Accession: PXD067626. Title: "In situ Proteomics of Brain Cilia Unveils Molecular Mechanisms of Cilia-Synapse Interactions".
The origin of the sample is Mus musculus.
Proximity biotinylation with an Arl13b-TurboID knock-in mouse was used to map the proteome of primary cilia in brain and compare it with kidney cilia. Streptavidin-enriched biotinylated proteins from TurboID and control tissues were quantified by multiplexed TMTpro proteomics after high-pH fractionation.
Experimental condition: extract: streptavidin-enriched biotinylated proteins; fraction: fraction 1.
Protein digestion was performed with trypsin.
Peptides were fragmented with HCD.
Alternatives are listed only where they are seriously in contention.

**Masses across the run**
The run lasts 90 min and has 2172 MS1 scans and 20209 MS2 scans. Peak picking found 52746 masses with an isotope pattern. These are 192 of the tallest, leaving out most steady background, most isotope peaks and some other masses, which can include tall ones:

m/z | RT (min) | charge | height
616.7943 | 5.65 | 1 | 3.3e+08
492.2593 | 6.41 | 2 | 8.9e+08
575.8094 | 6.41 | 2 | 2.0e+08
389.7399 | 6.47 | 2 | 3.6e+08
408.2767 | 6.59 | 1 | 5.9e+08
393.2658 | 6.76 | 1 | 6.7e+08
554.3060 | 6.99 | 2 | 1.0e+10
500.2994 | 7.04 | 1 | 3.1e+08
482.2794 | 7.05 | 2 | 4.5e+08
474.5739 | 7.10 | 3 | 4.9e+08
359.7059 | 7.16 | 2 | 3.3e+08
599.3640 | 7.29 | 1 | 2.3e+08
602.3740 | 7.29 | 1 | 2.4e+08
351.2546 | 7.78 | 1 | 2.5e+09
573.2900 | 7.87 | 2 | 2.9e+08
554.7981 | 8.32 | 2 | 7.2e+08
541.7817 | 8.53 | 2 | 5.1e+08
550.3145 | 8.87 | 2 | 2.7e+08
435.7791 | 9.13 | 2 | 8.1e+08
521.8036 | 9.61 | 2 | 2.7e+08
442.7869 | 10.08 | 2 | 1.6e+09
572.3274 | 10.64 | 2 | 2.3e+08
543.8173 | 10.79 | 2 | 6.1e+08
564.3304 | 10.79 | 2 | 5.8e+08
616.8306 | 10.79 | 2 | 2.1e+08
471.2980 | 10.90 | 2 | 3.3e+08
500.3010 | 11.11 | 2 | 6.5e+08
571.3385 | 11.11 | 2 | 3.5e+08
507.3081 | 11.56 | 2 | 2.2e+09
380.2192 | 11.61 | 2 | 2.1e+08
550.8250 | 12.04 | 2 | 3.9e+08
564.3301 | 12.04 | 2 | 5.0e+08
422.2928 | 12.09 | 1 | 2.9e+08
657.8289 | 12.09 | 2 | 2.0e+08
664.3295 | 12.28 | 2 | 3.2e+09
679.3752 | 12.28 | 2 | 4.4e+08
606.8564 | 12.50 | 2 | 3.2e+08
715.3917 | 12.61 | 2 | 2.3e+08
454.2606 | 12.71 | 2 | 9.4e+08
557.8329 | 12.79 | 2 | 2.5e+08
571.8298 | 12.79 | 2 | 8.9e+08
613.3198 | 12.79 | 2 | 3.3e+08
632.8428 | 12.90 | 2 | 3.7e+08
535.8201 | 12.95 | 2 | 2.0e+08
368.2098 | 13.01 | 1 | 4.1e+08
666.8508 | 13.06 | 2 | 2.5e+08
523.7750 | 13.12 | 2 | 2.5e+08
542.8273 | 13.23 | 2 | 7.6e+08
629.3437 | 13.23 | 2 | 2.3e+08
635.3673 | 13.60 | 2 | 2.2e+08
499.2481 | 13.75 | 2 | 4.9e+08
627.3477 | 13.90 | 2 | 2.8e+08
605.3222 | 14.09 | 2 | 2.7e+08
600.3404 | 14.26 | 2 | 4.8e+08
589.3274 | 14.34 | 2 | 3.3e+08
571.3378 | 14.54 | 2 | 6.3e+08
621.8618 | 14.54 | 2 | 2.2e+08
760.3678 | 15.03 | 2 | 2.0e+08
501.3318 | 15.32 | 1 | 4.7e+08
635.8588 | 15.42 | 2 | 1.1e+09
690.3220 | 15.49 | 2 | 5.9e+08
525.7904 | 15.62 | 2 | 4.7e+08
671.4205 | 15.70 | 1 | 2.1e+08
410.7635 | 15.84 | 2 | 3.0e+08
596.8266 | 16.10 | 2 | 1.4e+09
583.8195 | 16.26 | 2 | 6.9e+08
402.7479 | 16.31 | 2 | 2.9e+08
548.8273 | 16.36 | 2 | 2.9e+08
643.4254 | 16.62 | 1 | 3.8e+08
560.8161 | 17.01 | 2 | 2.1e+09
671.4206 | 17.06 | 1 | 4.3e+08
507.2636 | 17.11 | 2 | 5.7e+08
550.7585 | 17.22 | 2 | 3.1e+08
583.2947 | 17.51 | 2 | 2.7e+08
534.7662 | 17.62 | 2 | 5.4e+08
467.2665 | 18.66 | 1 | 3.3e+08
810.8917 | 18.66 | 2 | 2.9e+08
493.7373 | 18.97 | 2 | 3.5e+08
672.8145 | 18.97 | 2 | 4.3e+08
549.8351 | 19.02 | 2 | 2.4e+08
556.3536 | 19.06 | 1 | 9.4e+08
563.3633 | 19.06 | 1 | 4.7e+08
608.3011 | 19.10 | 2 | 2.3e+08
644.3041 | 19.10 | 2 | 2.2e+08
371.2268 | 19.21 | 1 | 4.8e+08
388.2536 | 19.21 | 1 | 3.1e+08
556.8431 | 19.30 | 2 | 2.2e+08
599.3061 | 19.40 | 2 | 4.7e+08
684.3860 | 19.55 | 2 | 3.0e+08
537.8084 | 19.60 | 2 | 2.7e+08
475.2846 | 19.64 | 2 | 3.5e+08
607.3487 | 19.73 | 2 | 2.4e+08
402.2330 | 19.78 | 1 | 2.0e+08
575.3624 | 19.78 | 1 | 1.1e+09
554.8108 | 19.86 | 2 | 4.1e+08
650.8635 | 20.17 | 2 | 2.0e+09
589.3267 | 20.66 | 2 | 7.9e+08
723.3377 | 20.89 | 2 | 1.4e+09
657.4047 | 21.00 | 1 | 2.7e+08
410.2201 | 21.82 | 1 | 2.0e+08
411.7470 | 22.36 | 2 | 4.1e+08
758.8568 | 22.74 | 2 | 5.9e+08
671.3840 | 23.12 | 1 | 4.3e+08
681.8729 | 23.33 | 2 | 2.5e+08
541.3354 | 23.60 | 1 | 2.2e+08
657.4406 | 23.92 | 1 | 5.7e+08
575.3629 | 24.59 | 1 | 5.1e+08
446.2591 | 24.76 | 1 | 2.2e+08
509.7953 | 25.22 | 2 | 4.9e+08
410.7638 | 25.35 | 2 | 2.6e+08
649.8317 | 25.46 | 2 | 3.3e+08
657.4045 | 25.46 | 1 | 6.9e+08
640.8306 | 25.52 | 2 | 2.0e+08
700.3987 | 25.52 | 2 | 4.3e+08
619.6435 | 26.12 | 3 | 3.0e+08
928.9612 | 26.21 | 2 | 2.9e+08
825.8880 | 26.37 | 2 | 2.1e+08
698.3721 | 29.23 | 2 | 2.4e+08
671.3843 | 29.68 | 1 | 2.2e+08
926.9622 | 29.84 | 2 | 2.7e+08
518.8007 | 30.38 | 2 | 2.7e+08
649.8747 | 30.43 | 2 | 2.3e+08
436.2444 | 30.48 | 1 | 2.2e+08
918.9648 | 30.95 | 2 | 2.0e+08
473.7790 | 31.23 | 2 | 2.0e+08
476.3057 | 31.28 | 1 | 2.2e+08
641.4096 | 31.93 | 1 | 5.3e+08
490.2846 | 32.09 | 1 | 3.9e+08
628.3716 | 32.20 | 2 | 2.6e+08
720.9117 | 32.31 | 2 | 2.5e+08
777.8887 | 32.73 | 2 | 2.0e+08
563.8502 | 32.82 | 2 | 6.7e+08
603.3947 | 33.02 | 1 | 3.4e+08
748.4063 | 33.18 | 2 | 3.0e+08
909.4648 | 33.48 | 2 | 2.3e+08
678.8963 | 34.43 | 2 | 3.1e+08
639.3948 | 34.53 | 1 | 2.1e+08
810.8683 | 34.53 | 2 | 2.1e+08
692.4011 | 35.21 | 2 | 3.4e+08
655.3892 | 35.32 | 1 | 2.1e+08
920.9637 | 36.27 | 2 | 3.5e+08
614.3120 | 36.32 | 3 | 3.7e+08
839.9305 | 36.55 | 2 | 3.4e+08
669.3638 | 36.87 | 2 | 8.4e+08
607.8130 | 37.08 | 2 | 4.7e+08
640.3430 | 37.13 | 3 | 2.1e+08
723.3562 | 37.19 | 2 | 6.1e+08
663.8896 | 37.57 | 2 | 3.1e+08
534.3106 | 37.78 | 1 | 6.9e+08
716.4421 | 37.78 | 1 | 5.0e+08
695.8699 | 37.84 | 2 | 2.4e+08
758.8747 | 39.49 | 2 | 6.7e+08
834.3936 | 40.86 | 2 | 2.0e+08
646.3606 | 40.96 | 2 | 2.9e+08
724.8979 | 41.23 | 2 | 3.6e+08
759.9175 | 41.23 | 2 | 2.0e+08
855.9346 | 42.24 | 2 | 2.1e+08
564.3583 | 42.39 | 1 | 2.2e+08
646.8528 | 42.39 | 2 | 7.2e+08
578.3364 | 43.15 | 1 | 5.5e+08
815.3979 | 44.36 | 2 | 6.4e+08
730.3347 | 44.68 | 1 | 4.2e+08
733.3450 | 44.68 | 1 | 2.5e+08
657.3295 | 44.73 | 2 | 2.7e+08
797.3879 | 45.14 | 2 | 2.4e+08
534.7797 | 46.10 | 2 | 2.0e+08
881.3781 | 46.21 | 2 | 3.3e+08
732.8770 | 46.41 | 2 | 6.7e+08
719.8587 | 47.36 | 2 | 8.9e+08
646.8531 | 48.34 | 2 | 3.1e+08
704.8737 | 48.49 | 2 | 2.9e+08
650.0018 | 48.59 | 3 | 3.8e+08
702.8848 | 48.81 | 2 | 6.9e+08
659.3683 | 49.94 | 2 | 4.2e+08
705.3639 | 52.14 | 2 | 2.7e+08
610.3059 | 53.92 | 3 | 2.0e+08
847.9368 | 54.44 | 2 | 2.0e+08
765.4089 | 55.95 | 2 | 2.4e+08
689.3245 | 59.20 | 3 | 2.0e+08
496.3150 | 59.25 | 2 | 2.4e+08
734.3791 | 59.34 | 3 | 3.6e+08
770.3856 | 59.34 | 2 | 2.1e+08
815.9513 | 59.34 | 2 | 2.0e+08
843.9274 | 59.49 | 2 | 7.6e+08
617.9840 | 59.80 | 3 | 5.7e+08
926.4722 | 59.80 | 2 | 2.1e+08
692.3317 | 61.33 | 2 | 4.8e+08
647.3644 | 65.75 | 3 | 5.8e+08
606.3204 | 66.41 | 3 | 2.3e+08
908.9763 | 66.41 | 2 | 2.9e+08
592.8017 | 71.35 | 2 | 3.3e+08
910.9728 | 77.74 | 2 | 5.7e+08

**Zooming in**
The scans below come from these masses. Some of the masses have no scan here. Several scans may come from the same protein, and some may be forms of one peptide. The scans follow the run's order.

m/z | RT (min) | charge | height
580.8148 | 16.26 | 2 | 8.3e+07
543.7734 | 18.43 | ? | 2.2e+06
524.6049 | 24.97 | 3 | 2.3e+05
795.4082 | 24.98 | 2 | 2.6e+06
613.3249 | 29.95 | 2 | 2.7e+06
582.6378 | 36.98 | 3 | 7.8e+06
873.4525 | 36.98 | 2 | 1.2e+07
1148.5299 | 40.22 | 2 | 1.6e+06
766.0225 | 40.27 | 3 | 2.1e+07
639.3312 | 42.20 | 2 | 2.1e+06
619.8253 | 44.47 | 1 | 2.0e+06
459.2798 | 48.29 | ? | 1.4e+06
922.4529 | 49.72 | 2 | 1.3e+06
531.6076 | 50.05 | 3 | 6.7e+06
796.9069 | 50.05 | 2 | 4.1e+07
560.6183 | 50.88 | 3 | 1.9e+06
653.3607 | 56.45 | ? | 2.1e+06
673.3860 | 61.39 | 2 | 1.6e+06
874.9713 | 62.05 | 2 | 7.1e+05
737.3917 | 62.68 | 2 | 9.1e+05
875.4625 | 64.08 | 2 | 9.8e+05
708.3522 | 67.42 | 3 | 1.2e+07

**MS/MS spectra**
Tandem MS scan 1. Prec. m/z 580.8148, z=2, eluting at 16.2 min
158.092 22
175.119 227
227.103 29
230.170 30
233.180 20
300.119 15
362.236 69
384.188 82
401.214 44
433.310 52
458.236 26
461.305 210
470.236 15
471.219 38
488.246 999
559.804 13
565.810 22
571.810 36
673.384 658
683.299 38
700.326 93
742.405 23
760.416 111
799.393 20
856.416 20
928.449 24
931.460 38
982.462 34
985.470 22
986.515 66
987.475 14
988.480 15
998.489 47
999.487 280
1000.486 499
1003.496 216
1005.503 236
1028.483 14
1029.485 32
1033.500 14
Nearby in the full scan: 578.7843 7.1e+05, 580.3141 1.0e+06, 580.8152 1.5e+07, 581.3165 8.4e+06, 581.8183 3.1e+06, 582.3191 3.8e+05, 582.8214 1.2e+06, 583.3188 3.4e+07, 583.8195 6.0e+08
Peptide candidates:
- [TMTpro]-GVPDSPER: 0.99
Protein: Glutamate decarboxylase 1 (Gad1, P48318)
Ion assignments: 158.092: y1-NH3, 175.119: y1, 227.103: int(PE), 300.119: int(PDS), 362.236: b1, 384.188: y3-NH3, 401.214: y3, 433.310: a2, 461.305: b2, 470.236: y4-H2O, 471.219: y4-NH3, 488.246: y4, 571.810: precursor-H2O(2+), 673.384: b4, 683.299: y6-NH3, 700.326: y6, 742.405: b5-H2O, 760.416: b5, 799.393: y7, 986.515: b7

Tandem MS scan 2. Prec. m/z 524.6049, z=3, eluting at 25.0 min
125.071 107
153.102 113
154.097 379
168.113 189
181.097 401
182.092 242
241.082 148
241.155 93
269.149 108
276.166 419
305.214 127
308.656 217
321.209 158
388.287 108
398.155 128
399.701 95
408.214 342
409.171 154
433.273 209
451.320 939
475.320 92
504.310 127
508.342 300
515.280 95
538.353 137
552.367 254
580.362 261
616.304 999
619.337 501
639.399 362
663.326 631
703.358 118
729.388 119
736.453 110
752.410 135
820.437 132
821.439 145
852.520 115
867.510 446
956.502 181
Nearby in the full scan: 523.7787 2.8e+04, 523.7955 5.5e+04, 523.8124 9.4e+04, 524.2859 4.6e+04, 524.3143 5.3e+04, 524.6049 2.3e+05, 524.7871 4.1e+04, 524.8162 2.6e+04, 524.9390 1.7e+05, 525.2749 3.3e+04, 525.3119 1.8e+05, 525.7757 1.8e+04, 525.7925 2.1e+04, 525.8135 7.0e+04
Peptide candidates:
- [TMTpro]-DENT[Dehydrated]PIPQDTR: 0.30
Protein: DIS3-like exonuclease 2 (Dis3l2, Q8CI75), if the peptide is right
Ion assignments: 276.166: y2, 305.214: intact tag, 308.656: y5(2+), 616.304: y5, 663.326: b3, 729.388: y6, 956.502: b6

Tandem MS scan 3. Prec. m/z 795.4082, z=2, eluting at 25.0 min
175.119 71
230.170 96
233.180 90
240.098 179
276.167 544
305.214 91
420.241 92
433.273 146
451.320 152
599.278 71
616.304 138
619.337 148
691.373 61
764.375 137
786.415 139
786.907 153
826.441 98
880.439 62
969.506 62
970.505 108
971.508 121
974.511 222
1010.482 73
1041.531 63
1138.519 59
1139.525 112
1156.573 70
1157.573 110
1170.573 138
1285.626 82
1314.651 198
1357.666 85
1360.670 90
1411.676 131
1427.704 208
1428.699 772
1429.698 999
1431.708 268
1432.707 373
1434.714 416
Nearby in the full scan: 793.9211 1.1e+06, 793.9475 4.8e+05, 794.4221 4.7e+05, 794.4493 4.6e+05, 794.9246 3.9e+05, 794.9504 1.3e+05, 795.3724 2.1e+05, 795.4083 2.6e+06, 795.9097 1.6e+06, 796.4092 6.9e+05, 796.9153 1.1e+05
Peptide candidates:
- [TMTpro]-DENTPIPQDTR: 0.99
Protein: DIS3-like exonuclease 2 (Dis3l2, Q8CI75)
Ion assignments: 175.119: y1, 276.167: y2, 305.214: intact tag, 420.241: b1, 599.278: y5-NH3, 616.304: y5, 764.375: b4, 826.441: y7, 974.511: b6, 1041.531: y9, 1170.573: y10, 1314.651: b9

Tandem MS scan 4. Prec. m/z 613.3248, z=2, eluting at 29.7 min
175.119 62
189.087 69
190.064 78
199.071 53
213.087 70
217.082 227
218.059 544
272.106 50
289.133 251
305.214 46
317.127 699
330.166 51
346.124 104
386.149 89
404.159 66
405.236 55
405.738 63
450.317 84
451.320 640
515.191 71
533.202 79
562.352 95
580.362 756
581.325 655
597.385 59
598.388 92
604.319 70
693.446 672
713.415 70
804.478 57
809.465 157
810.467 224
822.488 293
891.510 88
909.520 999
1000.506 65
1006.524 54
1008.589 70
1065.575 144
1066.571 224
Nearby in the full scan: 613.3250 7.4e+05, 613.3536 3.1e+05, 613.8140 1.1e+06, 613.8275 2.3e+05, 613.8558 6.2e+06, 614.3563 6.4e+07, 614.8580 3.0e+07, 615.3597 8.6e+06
Peptide candidates:
- C[Carbamidomethyl]GVSELEK[TMTpro]: 0.99
Protein: Phosphatidylinositol 4-kinase alpha (Pi4ka, E9Q3L2)
Ion assignments: 189.087: int(SE-CO), 190.064: a2, 199.071: int(SE-H2O), 217.082: int(SE), 218.059: b2, 289.133: a3, 305.214: intact tag, 317.127: b3, 330.166: int(SEL), 386.149: b4-H2O, 404.159: b4, 451.320: y1, 515.191: b5-H2O, 533.202: b5, 562.352: y2-H2O, 580.362: y2, 604.319: precursor-H2O(2+), 693.446: y3, 804.478: y4-H2O, 822.488: y4, 891.510: y5-H2O, 909.520: y5, 1008.589: y6

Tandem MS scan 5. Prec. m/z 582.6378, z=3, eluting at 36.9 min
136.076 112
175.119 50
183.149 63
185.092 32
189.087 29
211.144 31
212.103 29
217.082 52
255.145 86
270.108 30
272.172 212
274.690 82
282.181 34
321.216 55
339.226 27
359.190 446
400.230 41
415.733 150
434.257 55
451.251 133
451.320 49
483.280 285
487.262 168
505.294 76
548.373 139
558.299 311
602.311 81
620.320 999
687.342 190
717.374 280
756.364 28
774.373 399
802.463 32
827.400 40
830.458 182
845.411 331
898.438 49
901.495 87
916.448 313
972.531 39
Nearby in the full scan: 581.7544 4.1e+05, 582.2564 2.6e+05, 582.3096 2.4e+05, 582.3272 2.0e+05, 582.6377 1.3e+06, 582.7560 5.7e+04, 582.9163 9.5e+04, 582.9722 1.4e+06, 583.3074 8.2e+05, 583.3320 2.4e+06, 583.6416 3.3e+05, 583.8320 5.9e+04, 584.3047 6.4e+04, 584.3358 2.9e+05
Peptide candidates:
- [TMTpro]-EADPLAASEASQPR: 0.99
Protein: Phosphatidylinositol 4-kinase alpha (Pi4ka, E9Q3L2)
Ion assignments: 175.119: y1, 183.149: int(PL-CO), 189.087: int(SE-CO), 211.144: int(PL), 217.082: int(SE), 255.145: y2-NH3, 272.172: y2, 282.181: int(PLA), 400.230: y3, 434.257: b1, 487.262: y4, 505.294: b2, 558.299: y5, 602.311: b3-H2O, 620.320: b3, 687.342: y6, 717.374: b4, 756.364: y7-H2O, 774.373: y7, 802.463: a5, 827.400: y8-H2O, 830.458: b5, 845.411: y8, 898.438: y9-H2O, 901.495: b6, 916.448: y9, 972.531: b7

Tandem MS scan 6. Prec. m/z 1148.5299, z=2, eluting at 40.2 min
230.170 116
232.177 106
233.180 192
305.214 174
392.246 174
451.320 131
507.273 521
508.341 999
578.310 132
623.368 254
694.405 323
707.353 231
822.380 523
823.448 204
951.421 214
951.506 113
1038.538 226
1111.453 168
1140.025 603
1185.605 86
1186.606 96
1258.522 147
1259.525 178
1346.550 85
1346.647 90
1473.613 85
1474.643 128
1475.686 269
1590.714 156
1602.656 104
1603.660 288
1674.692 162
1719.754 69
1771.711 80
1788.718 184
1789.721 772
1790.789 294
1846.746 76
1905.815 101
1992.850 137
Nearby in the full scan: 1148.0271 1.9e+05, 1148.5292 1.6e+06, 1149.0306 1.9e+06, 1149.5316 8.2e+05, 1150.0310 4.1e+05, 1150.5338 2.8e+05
Peptide candidates:
- [TMTpro]-SDAEDEC[Carbamidomethyl]FSQEADGK[TMTpro]: 0.99
Protein: Phosphatidylinositol 4-kinase alpha (Pi4ka, E9Q3L2)
Ion assignments: 305.214: intact tag, 392.246: b1, 451.320: y1, 507.273: b2, 508.341: y2, 578.310: b3, 623.368: y3, 694.405: y4, 707.353: b4, 822.380: b5, 823.448: y5, 951.421: b6, 951.506: y6, 1038.538: y7, 1111.453: b7, 1140.025: precursor-NH3(2+), 1185.605: y8, 1186.606: y8 M+1, 1258.522: b8, 1259.525: b8 M+1, 1473.613: b10, 1602.656: b11, 1788.718: b13

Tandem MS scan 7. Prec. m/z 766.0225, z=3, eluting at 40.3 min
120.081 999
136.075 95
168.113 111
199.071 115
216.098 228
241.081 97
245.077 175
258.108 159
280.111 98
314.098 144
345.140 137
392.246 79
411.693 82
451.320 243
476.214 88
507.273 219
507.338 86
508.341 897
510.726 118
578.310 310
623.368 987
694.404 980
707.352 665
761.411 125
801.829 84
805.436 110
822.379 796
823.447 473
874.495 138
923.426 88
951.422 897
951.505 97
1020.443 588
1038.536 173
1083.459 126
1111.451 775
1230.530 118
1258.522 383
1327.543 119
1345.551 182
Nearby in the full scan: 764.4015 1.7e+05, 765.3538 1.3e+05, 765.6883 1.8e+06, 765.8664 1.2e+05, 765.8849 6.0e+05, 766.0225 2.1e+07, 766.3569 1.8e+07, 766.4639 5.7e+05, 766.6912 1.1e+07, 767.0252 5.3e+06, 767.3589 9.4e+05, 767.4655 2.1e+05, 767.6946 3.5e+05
The same neutral mass as scan 6, in a different charge state and at about the same time. Shared peaks include that scan's b8, y1, y2, y3, y4, y5, y6 and y7.
Peptide candidates:
- [TMTpro]-SDAEDEC[Carbamidomethyl]FSQEADGK[TMTpro]: 0.99
Protein: Phosphatidylinositol 4-kinase alpha (Pi4ka, E9Q3L2)
Ion assignments: 120.081: imm(F), 216.098: int(SQ), 245.077: int(ED), 258.108: int(QE), 345.140: int(SQE), 392.246: b1, 451.320: y1, 507.273: b2, 508.341: y2, 578.310: b3, 623.368: y3, 694.404: y4, 707.352: b4, 805.436: y5-H2O, 822.379: b5, 823.447: y5, 923.426: a6, 951.422: b6, 951.505: y6, 1038.536: y7, 1083.459: a7, 1111.451: b7, 1230.530: a8, 1258.522: b8, 1327.543: b9-H2O, 1345.551: b9

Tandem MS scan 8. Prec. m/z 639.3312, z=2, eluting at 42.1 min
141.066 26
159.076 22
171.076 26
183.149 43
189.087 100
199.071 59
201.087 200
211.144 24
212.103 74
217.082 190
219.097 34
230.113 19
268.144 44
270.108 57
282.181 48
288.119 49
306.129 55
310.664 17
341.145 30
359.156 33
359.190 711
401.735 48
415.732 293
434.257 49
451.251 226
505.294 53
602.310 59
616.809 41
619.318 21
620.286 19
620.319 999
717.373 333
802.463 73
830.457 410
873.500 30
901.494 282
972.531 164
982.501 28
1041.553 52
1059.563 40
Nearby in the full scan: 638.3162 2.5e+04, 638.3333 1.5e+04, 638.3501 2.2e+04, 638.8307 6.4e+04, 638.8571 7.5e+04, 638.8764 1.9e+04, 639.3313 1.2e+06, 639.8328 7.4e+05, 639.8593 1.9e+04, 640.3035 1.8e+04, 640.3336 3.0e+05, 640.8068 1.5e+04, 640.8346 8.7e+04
Relative to scan 5, the neutral mass is about 468.24 Da lighter. The peaks in common include scan 5's b1, b2, b3, b4, b5, b6 and b7. Moved by the same mass: scan 5's y6 to 219.097 (y2 here), y7 to 306.129 (y3 here).
Peptide candidates:
- [TMTpro]-EADPLAASEA: 0.99
Protein: Phosphatidylinositol 4-kinase alpha (Pi4ka, E9Q3L2)
Ion assignments: 141.066: int(AS-H2O), 159.076: int(AS), 183.149: int(PL-CO), 189.087: int(SE-CO), 199.071: int(SE-H2O), 201.087: y2-H2O, 211.144: int(PL), 212.103: int(AAS-H2O), 217.082: int(SE), 219.097: y2, 230.113: int(AAS), 282.181: int(PLA), 288.119: y3-H2O, 306.129: y3, 359.156: y4-H2O, 434.257: b1, 505.294: b2, 602.310: b3-H2O, 620.319: b3, 717.373: b4, 802.463: a5, 830.457: b5, 873.500: a6, 901.494: b6, 972.531: b7, 1041.553: b8-H2O, 1059.563: b8

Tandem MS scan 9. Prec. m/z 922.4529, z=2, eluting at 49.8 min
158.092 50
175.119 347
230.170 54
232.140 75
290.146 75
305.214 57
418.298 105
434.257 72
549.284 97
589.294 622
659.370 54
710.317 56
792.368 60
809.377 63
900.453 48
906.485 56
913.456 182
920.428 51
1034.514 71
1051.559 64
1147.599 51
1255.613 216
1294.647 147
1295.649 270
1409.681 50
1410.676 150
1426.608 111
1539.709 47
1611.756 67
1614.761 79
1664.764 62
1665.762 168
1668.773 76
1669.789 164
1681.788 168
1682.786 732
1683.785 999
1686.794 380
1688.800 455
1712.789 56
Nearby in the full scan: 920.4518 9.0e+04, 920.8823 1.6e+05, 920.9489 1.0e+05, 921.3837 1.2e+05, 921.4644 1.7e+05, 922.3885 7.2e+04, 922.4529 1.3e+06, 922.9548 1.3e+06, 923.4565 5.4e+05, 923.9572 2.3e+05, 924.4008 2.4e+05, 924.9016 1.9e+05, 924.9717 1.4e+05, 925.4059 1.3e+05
Peptide candidates:
- [TMTpro]-ISESGQFSDGLEDR: 0.90
Protein: Transmembrane protein 163 (Tmem163, Q8C996)
Ion assignments: 158.092: y1-NH3, 175.119: y1, 290.146: y2, 305.214: intact tag, 418.298: b1, 589.294: y5, 906.485: b6, 913.456: precursor-H2O(2+), 1255.613: b9, 1426.608: y13, 1669.789: b13

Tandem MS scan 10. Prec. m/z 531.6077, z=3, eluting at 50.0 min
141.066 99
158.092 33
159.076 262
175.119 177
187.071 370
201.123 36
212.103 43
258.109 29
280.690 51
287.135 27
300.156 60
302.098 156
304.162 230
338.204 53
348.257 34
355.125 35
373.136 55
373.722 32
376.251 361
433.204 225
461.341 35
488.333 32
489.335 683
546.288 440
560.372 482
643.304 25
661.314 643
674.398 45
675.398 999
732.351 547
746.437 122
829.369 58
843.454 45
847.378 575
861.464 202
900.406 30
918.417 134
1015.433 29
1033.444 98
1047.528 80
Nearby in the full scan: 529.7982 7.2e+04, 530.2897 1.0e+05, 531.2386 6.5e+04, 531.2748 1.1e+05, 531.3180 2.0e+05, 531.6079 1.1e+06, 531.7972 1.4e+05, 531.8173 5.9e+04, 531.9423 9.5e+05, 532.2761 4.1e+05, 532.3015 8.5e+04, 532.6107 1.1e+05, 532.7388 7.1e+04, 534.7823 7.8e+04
Peptide candidates:
- [TMTpro]-ALADADADLEER: 0.99
Protein: Charged multivesicular body protein 2a (Chmp2a, Q9DB34)
Ion assignments: 158.092: y1-NH3, 159.076: int(AD-CO), 175.119: y1, 187.071: int(AD), 258.109: int(ADA), 287.135: y2-NH3, 300.156: int(LAD), 302.098: int(DAD), 304.162: y2, 348.257: a1, 373.136: int(ADAD), 376.251: b1, 433.204: y3, 461.341: a2, 489.335: b2, 546.288: y4, 560.372: b3, 643.304: y5-H2O, 661.314: y5, 675.398: b4, 732.351: y6, 746.437: b5, 829.369: y7-H2O, 843.454: b6-H2O, 847.378: y7, 861.464: b6, 900.406: y8-H2O, 918.417: y8, 1015.433: y9-H2O, 1033.444: y9, 1047.528: b8

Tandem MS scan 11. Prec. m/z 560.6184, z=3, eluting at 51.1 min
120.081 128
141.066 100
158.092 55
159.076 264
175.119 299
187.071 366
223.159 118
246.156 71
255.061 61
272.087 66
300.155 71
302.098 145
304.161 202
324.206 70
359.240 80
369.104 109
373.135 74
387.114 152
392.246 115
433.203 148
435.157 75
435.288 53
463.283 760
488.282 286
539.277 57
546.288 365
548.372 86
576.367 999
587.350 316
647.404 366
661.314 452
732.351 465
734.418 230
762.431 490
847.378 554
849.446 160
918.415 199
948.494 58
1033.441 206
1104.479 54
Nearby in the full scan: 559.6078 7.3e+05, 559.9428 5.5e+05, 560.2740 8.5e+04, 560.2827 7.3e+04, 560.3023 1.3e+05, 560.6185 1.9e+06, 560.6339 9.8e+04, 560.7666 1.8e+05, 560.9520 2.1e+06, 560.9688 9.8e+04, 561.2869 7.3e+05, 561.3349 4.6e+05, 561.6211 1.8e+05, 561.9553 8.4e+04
Relative to scan 10, this peptide measures about 87.03 Da heavier. Shared peaks include that scan's y2, y3, y4, y5, y6, y7, y8 and y9. Shifted by that mass: scan 10's b1 to 463.283 (b2 here), b2 to 576.367 (b3 here), b3 to 647.404 (b4 here), b4 to 762.431 (b5 here), b6 to 948.494 (b7 here).
Peptide candidates:
- [TMTpro]-SALADADADLEER: 0.99
Protein: Charged multivesicular body protein 2a (Chmp2a, Q9DB34)
Ion assignments: 158.092: y1-NH3, 159.076: int(AD-CO), 175.119: y1, 187.071: int(AD), 300.155: int(LAD), 302.098: int(DAD), 304.161: y2, 373.135: int(ADAD), 392.246: b1, 433.203: y3, 435.288: a2, 463.283: b2, 546.288: y4, 548.372: a3, 576.367: b3, 647.404: b4, 661.314: y5, 732.351: y6, 762.431: b5, 847.378: y7, 918.415: y8, 948.494: b7, 1033.441: y9, 1104.479: y10

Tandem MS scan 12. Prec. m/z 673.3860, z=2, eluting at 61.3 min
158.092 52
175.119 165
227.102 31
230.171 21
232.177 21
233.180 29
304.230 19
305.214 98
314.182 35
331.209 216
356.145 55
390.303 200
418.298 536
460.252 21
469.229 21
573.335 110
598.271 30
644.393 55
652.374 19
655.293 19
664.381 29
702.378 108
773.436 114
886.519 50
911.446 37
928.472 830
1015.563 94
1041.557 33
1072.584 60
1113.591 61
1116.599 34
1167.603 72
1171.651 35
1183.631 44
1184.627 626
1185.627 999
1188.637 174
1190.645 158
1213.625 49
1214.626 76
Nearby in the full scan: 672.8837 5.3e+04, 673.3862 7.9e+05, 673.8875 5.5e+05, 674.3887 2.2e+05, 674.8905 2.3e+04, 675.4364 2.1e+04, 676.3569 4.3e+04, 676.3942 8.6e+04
Peptide candidates:
- [TMTpro]-IPEELEGVR: 0.99
Protein: Phosphatidylinositol 4-kinase alpha (Pi4ka, E9Q3L2)
Ion assignments: 158.092: y1-NH3, 175.119: y1, 227.102: int(PE), 305.214: intact tag, 314.182: y3-NH3, 331.209: y3, 356.145: int(PEE), 390.303: a1, 418.298: b1, 460.252: y4, 469.229: int(PEEL), 573.335: y5, 598.271: int(PEELE), 644.393: b3, 655.293: int(PEELEG), 664.381: precursor-H2O(2+), 702.378: y6, 773.436: b4, 886.519: b5, 911.446: y8-NH3, 928.472: y8, 1015.563: b6, 1072.584: b7, 1171.651: b8

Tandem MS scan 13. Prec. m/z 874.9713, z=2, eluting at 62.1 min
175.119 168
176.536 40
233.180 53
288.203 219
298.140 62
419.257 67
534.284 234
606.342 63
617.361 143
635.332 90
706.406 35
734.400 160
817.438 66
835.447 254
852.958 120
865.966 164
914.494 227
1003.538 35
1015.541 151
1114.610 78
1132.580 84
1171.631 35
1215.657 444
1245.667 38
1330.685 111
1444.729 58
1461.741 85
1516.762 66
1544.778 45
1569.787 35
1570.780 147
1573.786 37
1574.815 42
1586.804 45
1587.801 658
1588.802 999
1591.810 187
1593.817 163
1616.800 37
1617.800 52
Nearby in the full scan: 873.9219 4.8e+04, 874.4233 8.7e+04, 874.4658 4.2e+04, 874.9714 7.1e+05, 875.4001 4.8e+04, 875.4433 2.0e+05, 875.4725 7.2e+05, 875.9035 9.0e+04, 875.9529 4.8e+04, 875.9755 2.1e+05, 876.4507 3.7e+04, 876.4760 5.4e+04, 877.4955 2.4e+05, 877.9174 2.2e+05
Peptide candidates:
- [TMTpro]-NDTVTPAELSELR: 0.99
Protein: Phosphatidylinositol 4-kinase alpha (Pi4ka, E9Q3L2)
Ion assignments: 175.119: y1, 288.203: y2, 298.140: int(PAE), 419.257: b1, 534.284: b2, 617.361: y5, 635.332: b3, 706.406: a4, 734.400: b4, 817.438: y7, 835.447: b5, 865.966: precursor-H2O(2+), 914.494: y8, 1003.538: b7, 1015.541: y9, 1114.610: y10, 1132.580: b8, 1215.657: y11, 1245.667: b9, 1330.685: y12, 1461.741: b11, 1574.815: b12

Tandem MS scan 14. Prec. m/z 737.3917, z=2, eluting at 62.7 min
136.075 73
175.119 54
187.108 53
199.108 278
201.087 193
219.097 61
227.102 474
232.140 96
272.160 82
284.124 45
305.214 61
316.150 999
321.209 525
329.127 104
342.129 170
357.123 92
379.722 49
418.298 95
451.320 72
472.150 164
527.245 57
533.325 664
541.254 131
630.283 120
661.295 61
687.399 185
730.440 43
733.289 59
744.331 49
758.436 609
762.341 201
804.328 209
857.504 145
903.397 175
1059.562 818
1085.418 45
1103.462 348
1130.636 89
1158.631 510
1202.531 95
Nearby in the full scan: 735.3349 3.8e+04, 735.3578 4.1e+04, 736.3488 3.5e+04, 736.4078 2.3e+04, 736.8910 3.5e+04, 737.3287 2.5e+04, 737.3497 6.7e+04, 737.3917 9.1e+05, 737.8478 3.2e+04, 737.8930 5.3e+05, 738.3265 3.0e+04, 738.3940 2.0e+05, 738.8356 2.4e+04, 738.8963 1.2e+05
Peptide candidates:
- [TMTpro]-LDPGAVSDVPEA: 0.99
Protein: Phosphatidylinositol 4-kinase alpha (Pi4ka, E9Q3L2)
Ion assignments: 187.108: int(VS), 199.108: int(PE-CO), 201.087: y2-H2O, 219.097: y2, 227.102: int(PE), 305.214: intact tag, 316.150: y3, 418.298: b1, 527.245: int(PGAVSD), 533.325: b2, 687.399: b4, 730.440: a5, 758.436: b5, 857.504: b6, 1059.562: b8, 1130.636: a9, 1158.631: b9

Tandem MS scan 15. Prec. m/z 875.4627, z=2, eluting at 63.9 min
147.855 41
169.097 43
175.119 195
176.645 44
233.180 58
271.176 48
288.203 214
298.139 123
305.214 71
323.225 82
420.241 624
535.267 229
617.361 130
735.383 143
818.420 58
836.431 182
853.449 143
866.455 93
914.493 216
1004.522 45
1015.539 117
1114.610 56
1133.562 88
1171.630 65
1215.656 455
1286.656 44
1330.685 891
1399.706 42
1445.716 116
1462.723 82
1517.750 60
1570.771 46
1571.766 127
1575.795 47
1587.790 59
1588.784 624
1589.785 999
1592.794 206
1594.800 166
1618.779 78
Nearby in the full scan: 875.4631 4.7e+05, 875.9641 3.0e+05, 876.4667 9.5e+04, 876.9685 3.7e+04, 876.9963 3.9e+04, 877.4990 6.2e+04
Compared with scan 13, this peptide measures about 0.98 Da heavier. Recurring here: scan 13's y1, y2, y5, y8, y9, y10, y11 and y12. Shifted by that mass: scan 13's b1 to 420.241, b2 to 535.267, b4 to 735.383, b5 to 836.431, b7 to 1004.522.
Peptide candidates:
- [TMTpro]-N[Deamidated]DTVTPAELSELR: 0.99
Protein: Phosphatidylinositol 4-kinase alpha (Pi4ka, E9Q3L2)
Ion assignments: 169.097: int(PA), 175.119: y1, 271.176: y2-NH3, 288.203: y2, 298.139: int(PAE), 305.214: intact tag, 420.241: b1, 535.267: b2, 617.361: y5, 735.383: b4, 818.420: b5-H2O, 836.431: b5, 866.455: precursor-H2O(2+), 914.493: y8, 1004.522: b7, 1015.539: y9, 1114.610: y10, 1133.562: b8, 1215.656: y11, 1330.685: y12, 1462.723: b11, 1575.795: b12

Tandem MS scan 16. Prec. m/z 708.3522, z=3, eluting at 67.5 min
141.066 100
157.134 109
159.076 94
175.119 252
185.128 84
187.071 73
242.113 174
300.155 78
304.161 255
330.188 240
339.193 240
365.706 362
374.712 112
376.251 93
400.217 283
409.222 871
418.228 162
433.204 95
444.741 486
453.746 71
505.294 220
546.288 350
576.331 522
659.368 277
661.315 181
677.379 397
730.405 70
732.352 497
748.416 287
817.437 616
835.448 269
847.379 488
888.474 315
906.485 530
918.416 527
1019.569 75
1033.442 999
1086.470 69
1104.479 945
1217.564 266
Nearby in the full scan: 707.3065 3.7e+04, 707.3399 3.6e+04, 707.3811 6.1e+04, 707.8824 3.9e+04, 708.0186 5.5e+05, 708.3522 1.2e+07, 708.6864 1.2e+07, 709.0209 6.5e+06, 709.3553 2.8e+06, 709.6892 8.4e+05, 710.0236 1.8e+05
Compared with scan 11, the neutral mass is about 443.20 Da heavier. The peaks in common include scan 11's y3, y4, y5, y6, y7, y8, y9 and y10. Moved by the same mass: scan 11's b1 to 835.448 (b6 here), b2 to 906.485 (b7 here), b3 to 1019.569 (b8 here).
Peptide candidates:
- [TMTpro]-AEATASALADADADLEER: 0.99
Protein: Charged multivesicular body protein 2a (Chmp2a, Q9DB34)
Ion assignments: 141.066: int(AS-H2O), 157.134: int(AL-CO), 159.076: int(AS), 175.119: y1, 185.128: int(AL), 187.071: int(AD), 300.155: int(LAD), 304.161: y2, 376.251: b1, 433.204: y3, 505.294: b2, 546.288: y4, 576.331: b3, 659.368: b4-H2O, 661.315: y5, 677.379: b4, 730.405: b5-H2O, 732.352: y6, 748.416: b5, 817.437: b6-H2O, 835.448: b6, 847.379: y7, 888.474: b7-H2O, 906.485: b7, 918.416: y8, 1019.569: b8, 1033.442: y9, 1086.470: y10-H2O, 1104.479: y10, 1217.564: y11

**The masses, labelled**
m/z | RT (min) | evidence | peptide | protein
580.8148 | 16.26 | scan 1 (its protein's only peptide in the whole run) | [TMTpro]-GVPDSPER | Gad1 (rests on one peptide)
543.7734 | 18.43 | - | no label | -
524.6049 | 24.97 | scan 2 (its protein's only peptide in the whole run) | [TMTpro]-DENT[Dehydrated]PIPQDTR (only a guess) | Dis3l2, if the peptide is right (rests on one peptide)
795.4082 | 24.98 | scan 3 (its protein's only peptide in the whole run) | [TMTpro]-DENTPIPQDTR | Dis3l2 (rests on one peptide)
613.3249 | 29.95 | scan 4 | C[Carbamidomethyl]GVSELEK[TMTpro] | Pi4ka
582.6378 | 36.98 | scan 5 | [TMTpro]-EADPLAASEASQPR | Pi4ka
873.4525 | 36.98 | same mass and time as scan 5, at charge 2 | [TMTpro]-EADPLAASEASQPR | Pi4ka
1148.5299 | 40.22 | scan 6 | [TMTpro]-SDAEDEC[Carbamidomethyl]FSQEADGK[TMTpro] | Pi4ka
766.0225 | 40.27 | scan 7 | [TMTpro]-SDAEDEC[Carbamidomethyl]FSQEADGK[TMTpro] | Pi4ka
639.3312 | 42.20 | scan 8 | [TMTpro]-EADPLAASEA | Pi4ka
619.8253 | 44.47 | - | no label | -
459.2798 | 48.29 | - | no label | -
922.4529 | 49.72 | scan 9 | [TMTpro]-ISESGQFSDGLEDR | Tmem163
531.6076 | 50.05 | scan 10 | [TMTpro]-ALADADADLEER | Chmp2a
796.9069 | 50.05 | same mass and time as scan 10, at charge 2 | [TMTpro]-ALADADADLEER | Chmp2a
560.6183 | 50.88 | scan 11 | [TMTpro]-SALADADADLEER | Chmp2a
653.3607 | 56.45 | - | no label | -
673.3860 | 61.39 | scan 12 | [TMTpro]-IPEELEGVR | Pi4ka
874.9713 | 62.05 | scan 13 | [TMTpro]-NDTVTPAELSELR | Pi4ka
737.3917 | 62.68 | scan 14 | [TMTpro]-LDPGAVSDVPEA | Pi4ka
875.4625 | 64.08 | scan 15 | [TMTpro]-N[Deamidated]DTVTPAELSELR | Pi4ka
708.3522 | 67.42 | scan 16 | [TMTpro]-AEATASALADADADLEER | Chmp2a

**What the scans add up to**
- Scans 4, 5, 6, 7, 8, 12, 13, 14 and 15: 7 peptides of Phosphatidylinositol 4-kinase alpha (Pi4ka, E9Q3L2). These scans cover residues 222-230, 856-868, 1276-1289, 1581-1592, 1815-1822 and 1829-1843 of its 2105 residues.
- Scans 10, 11 and 16: 3 peptides of Charged multivesicular body protein 2a (Chmp2a, Q9DB34). These scans cover residues 198-215 of its 222 residues.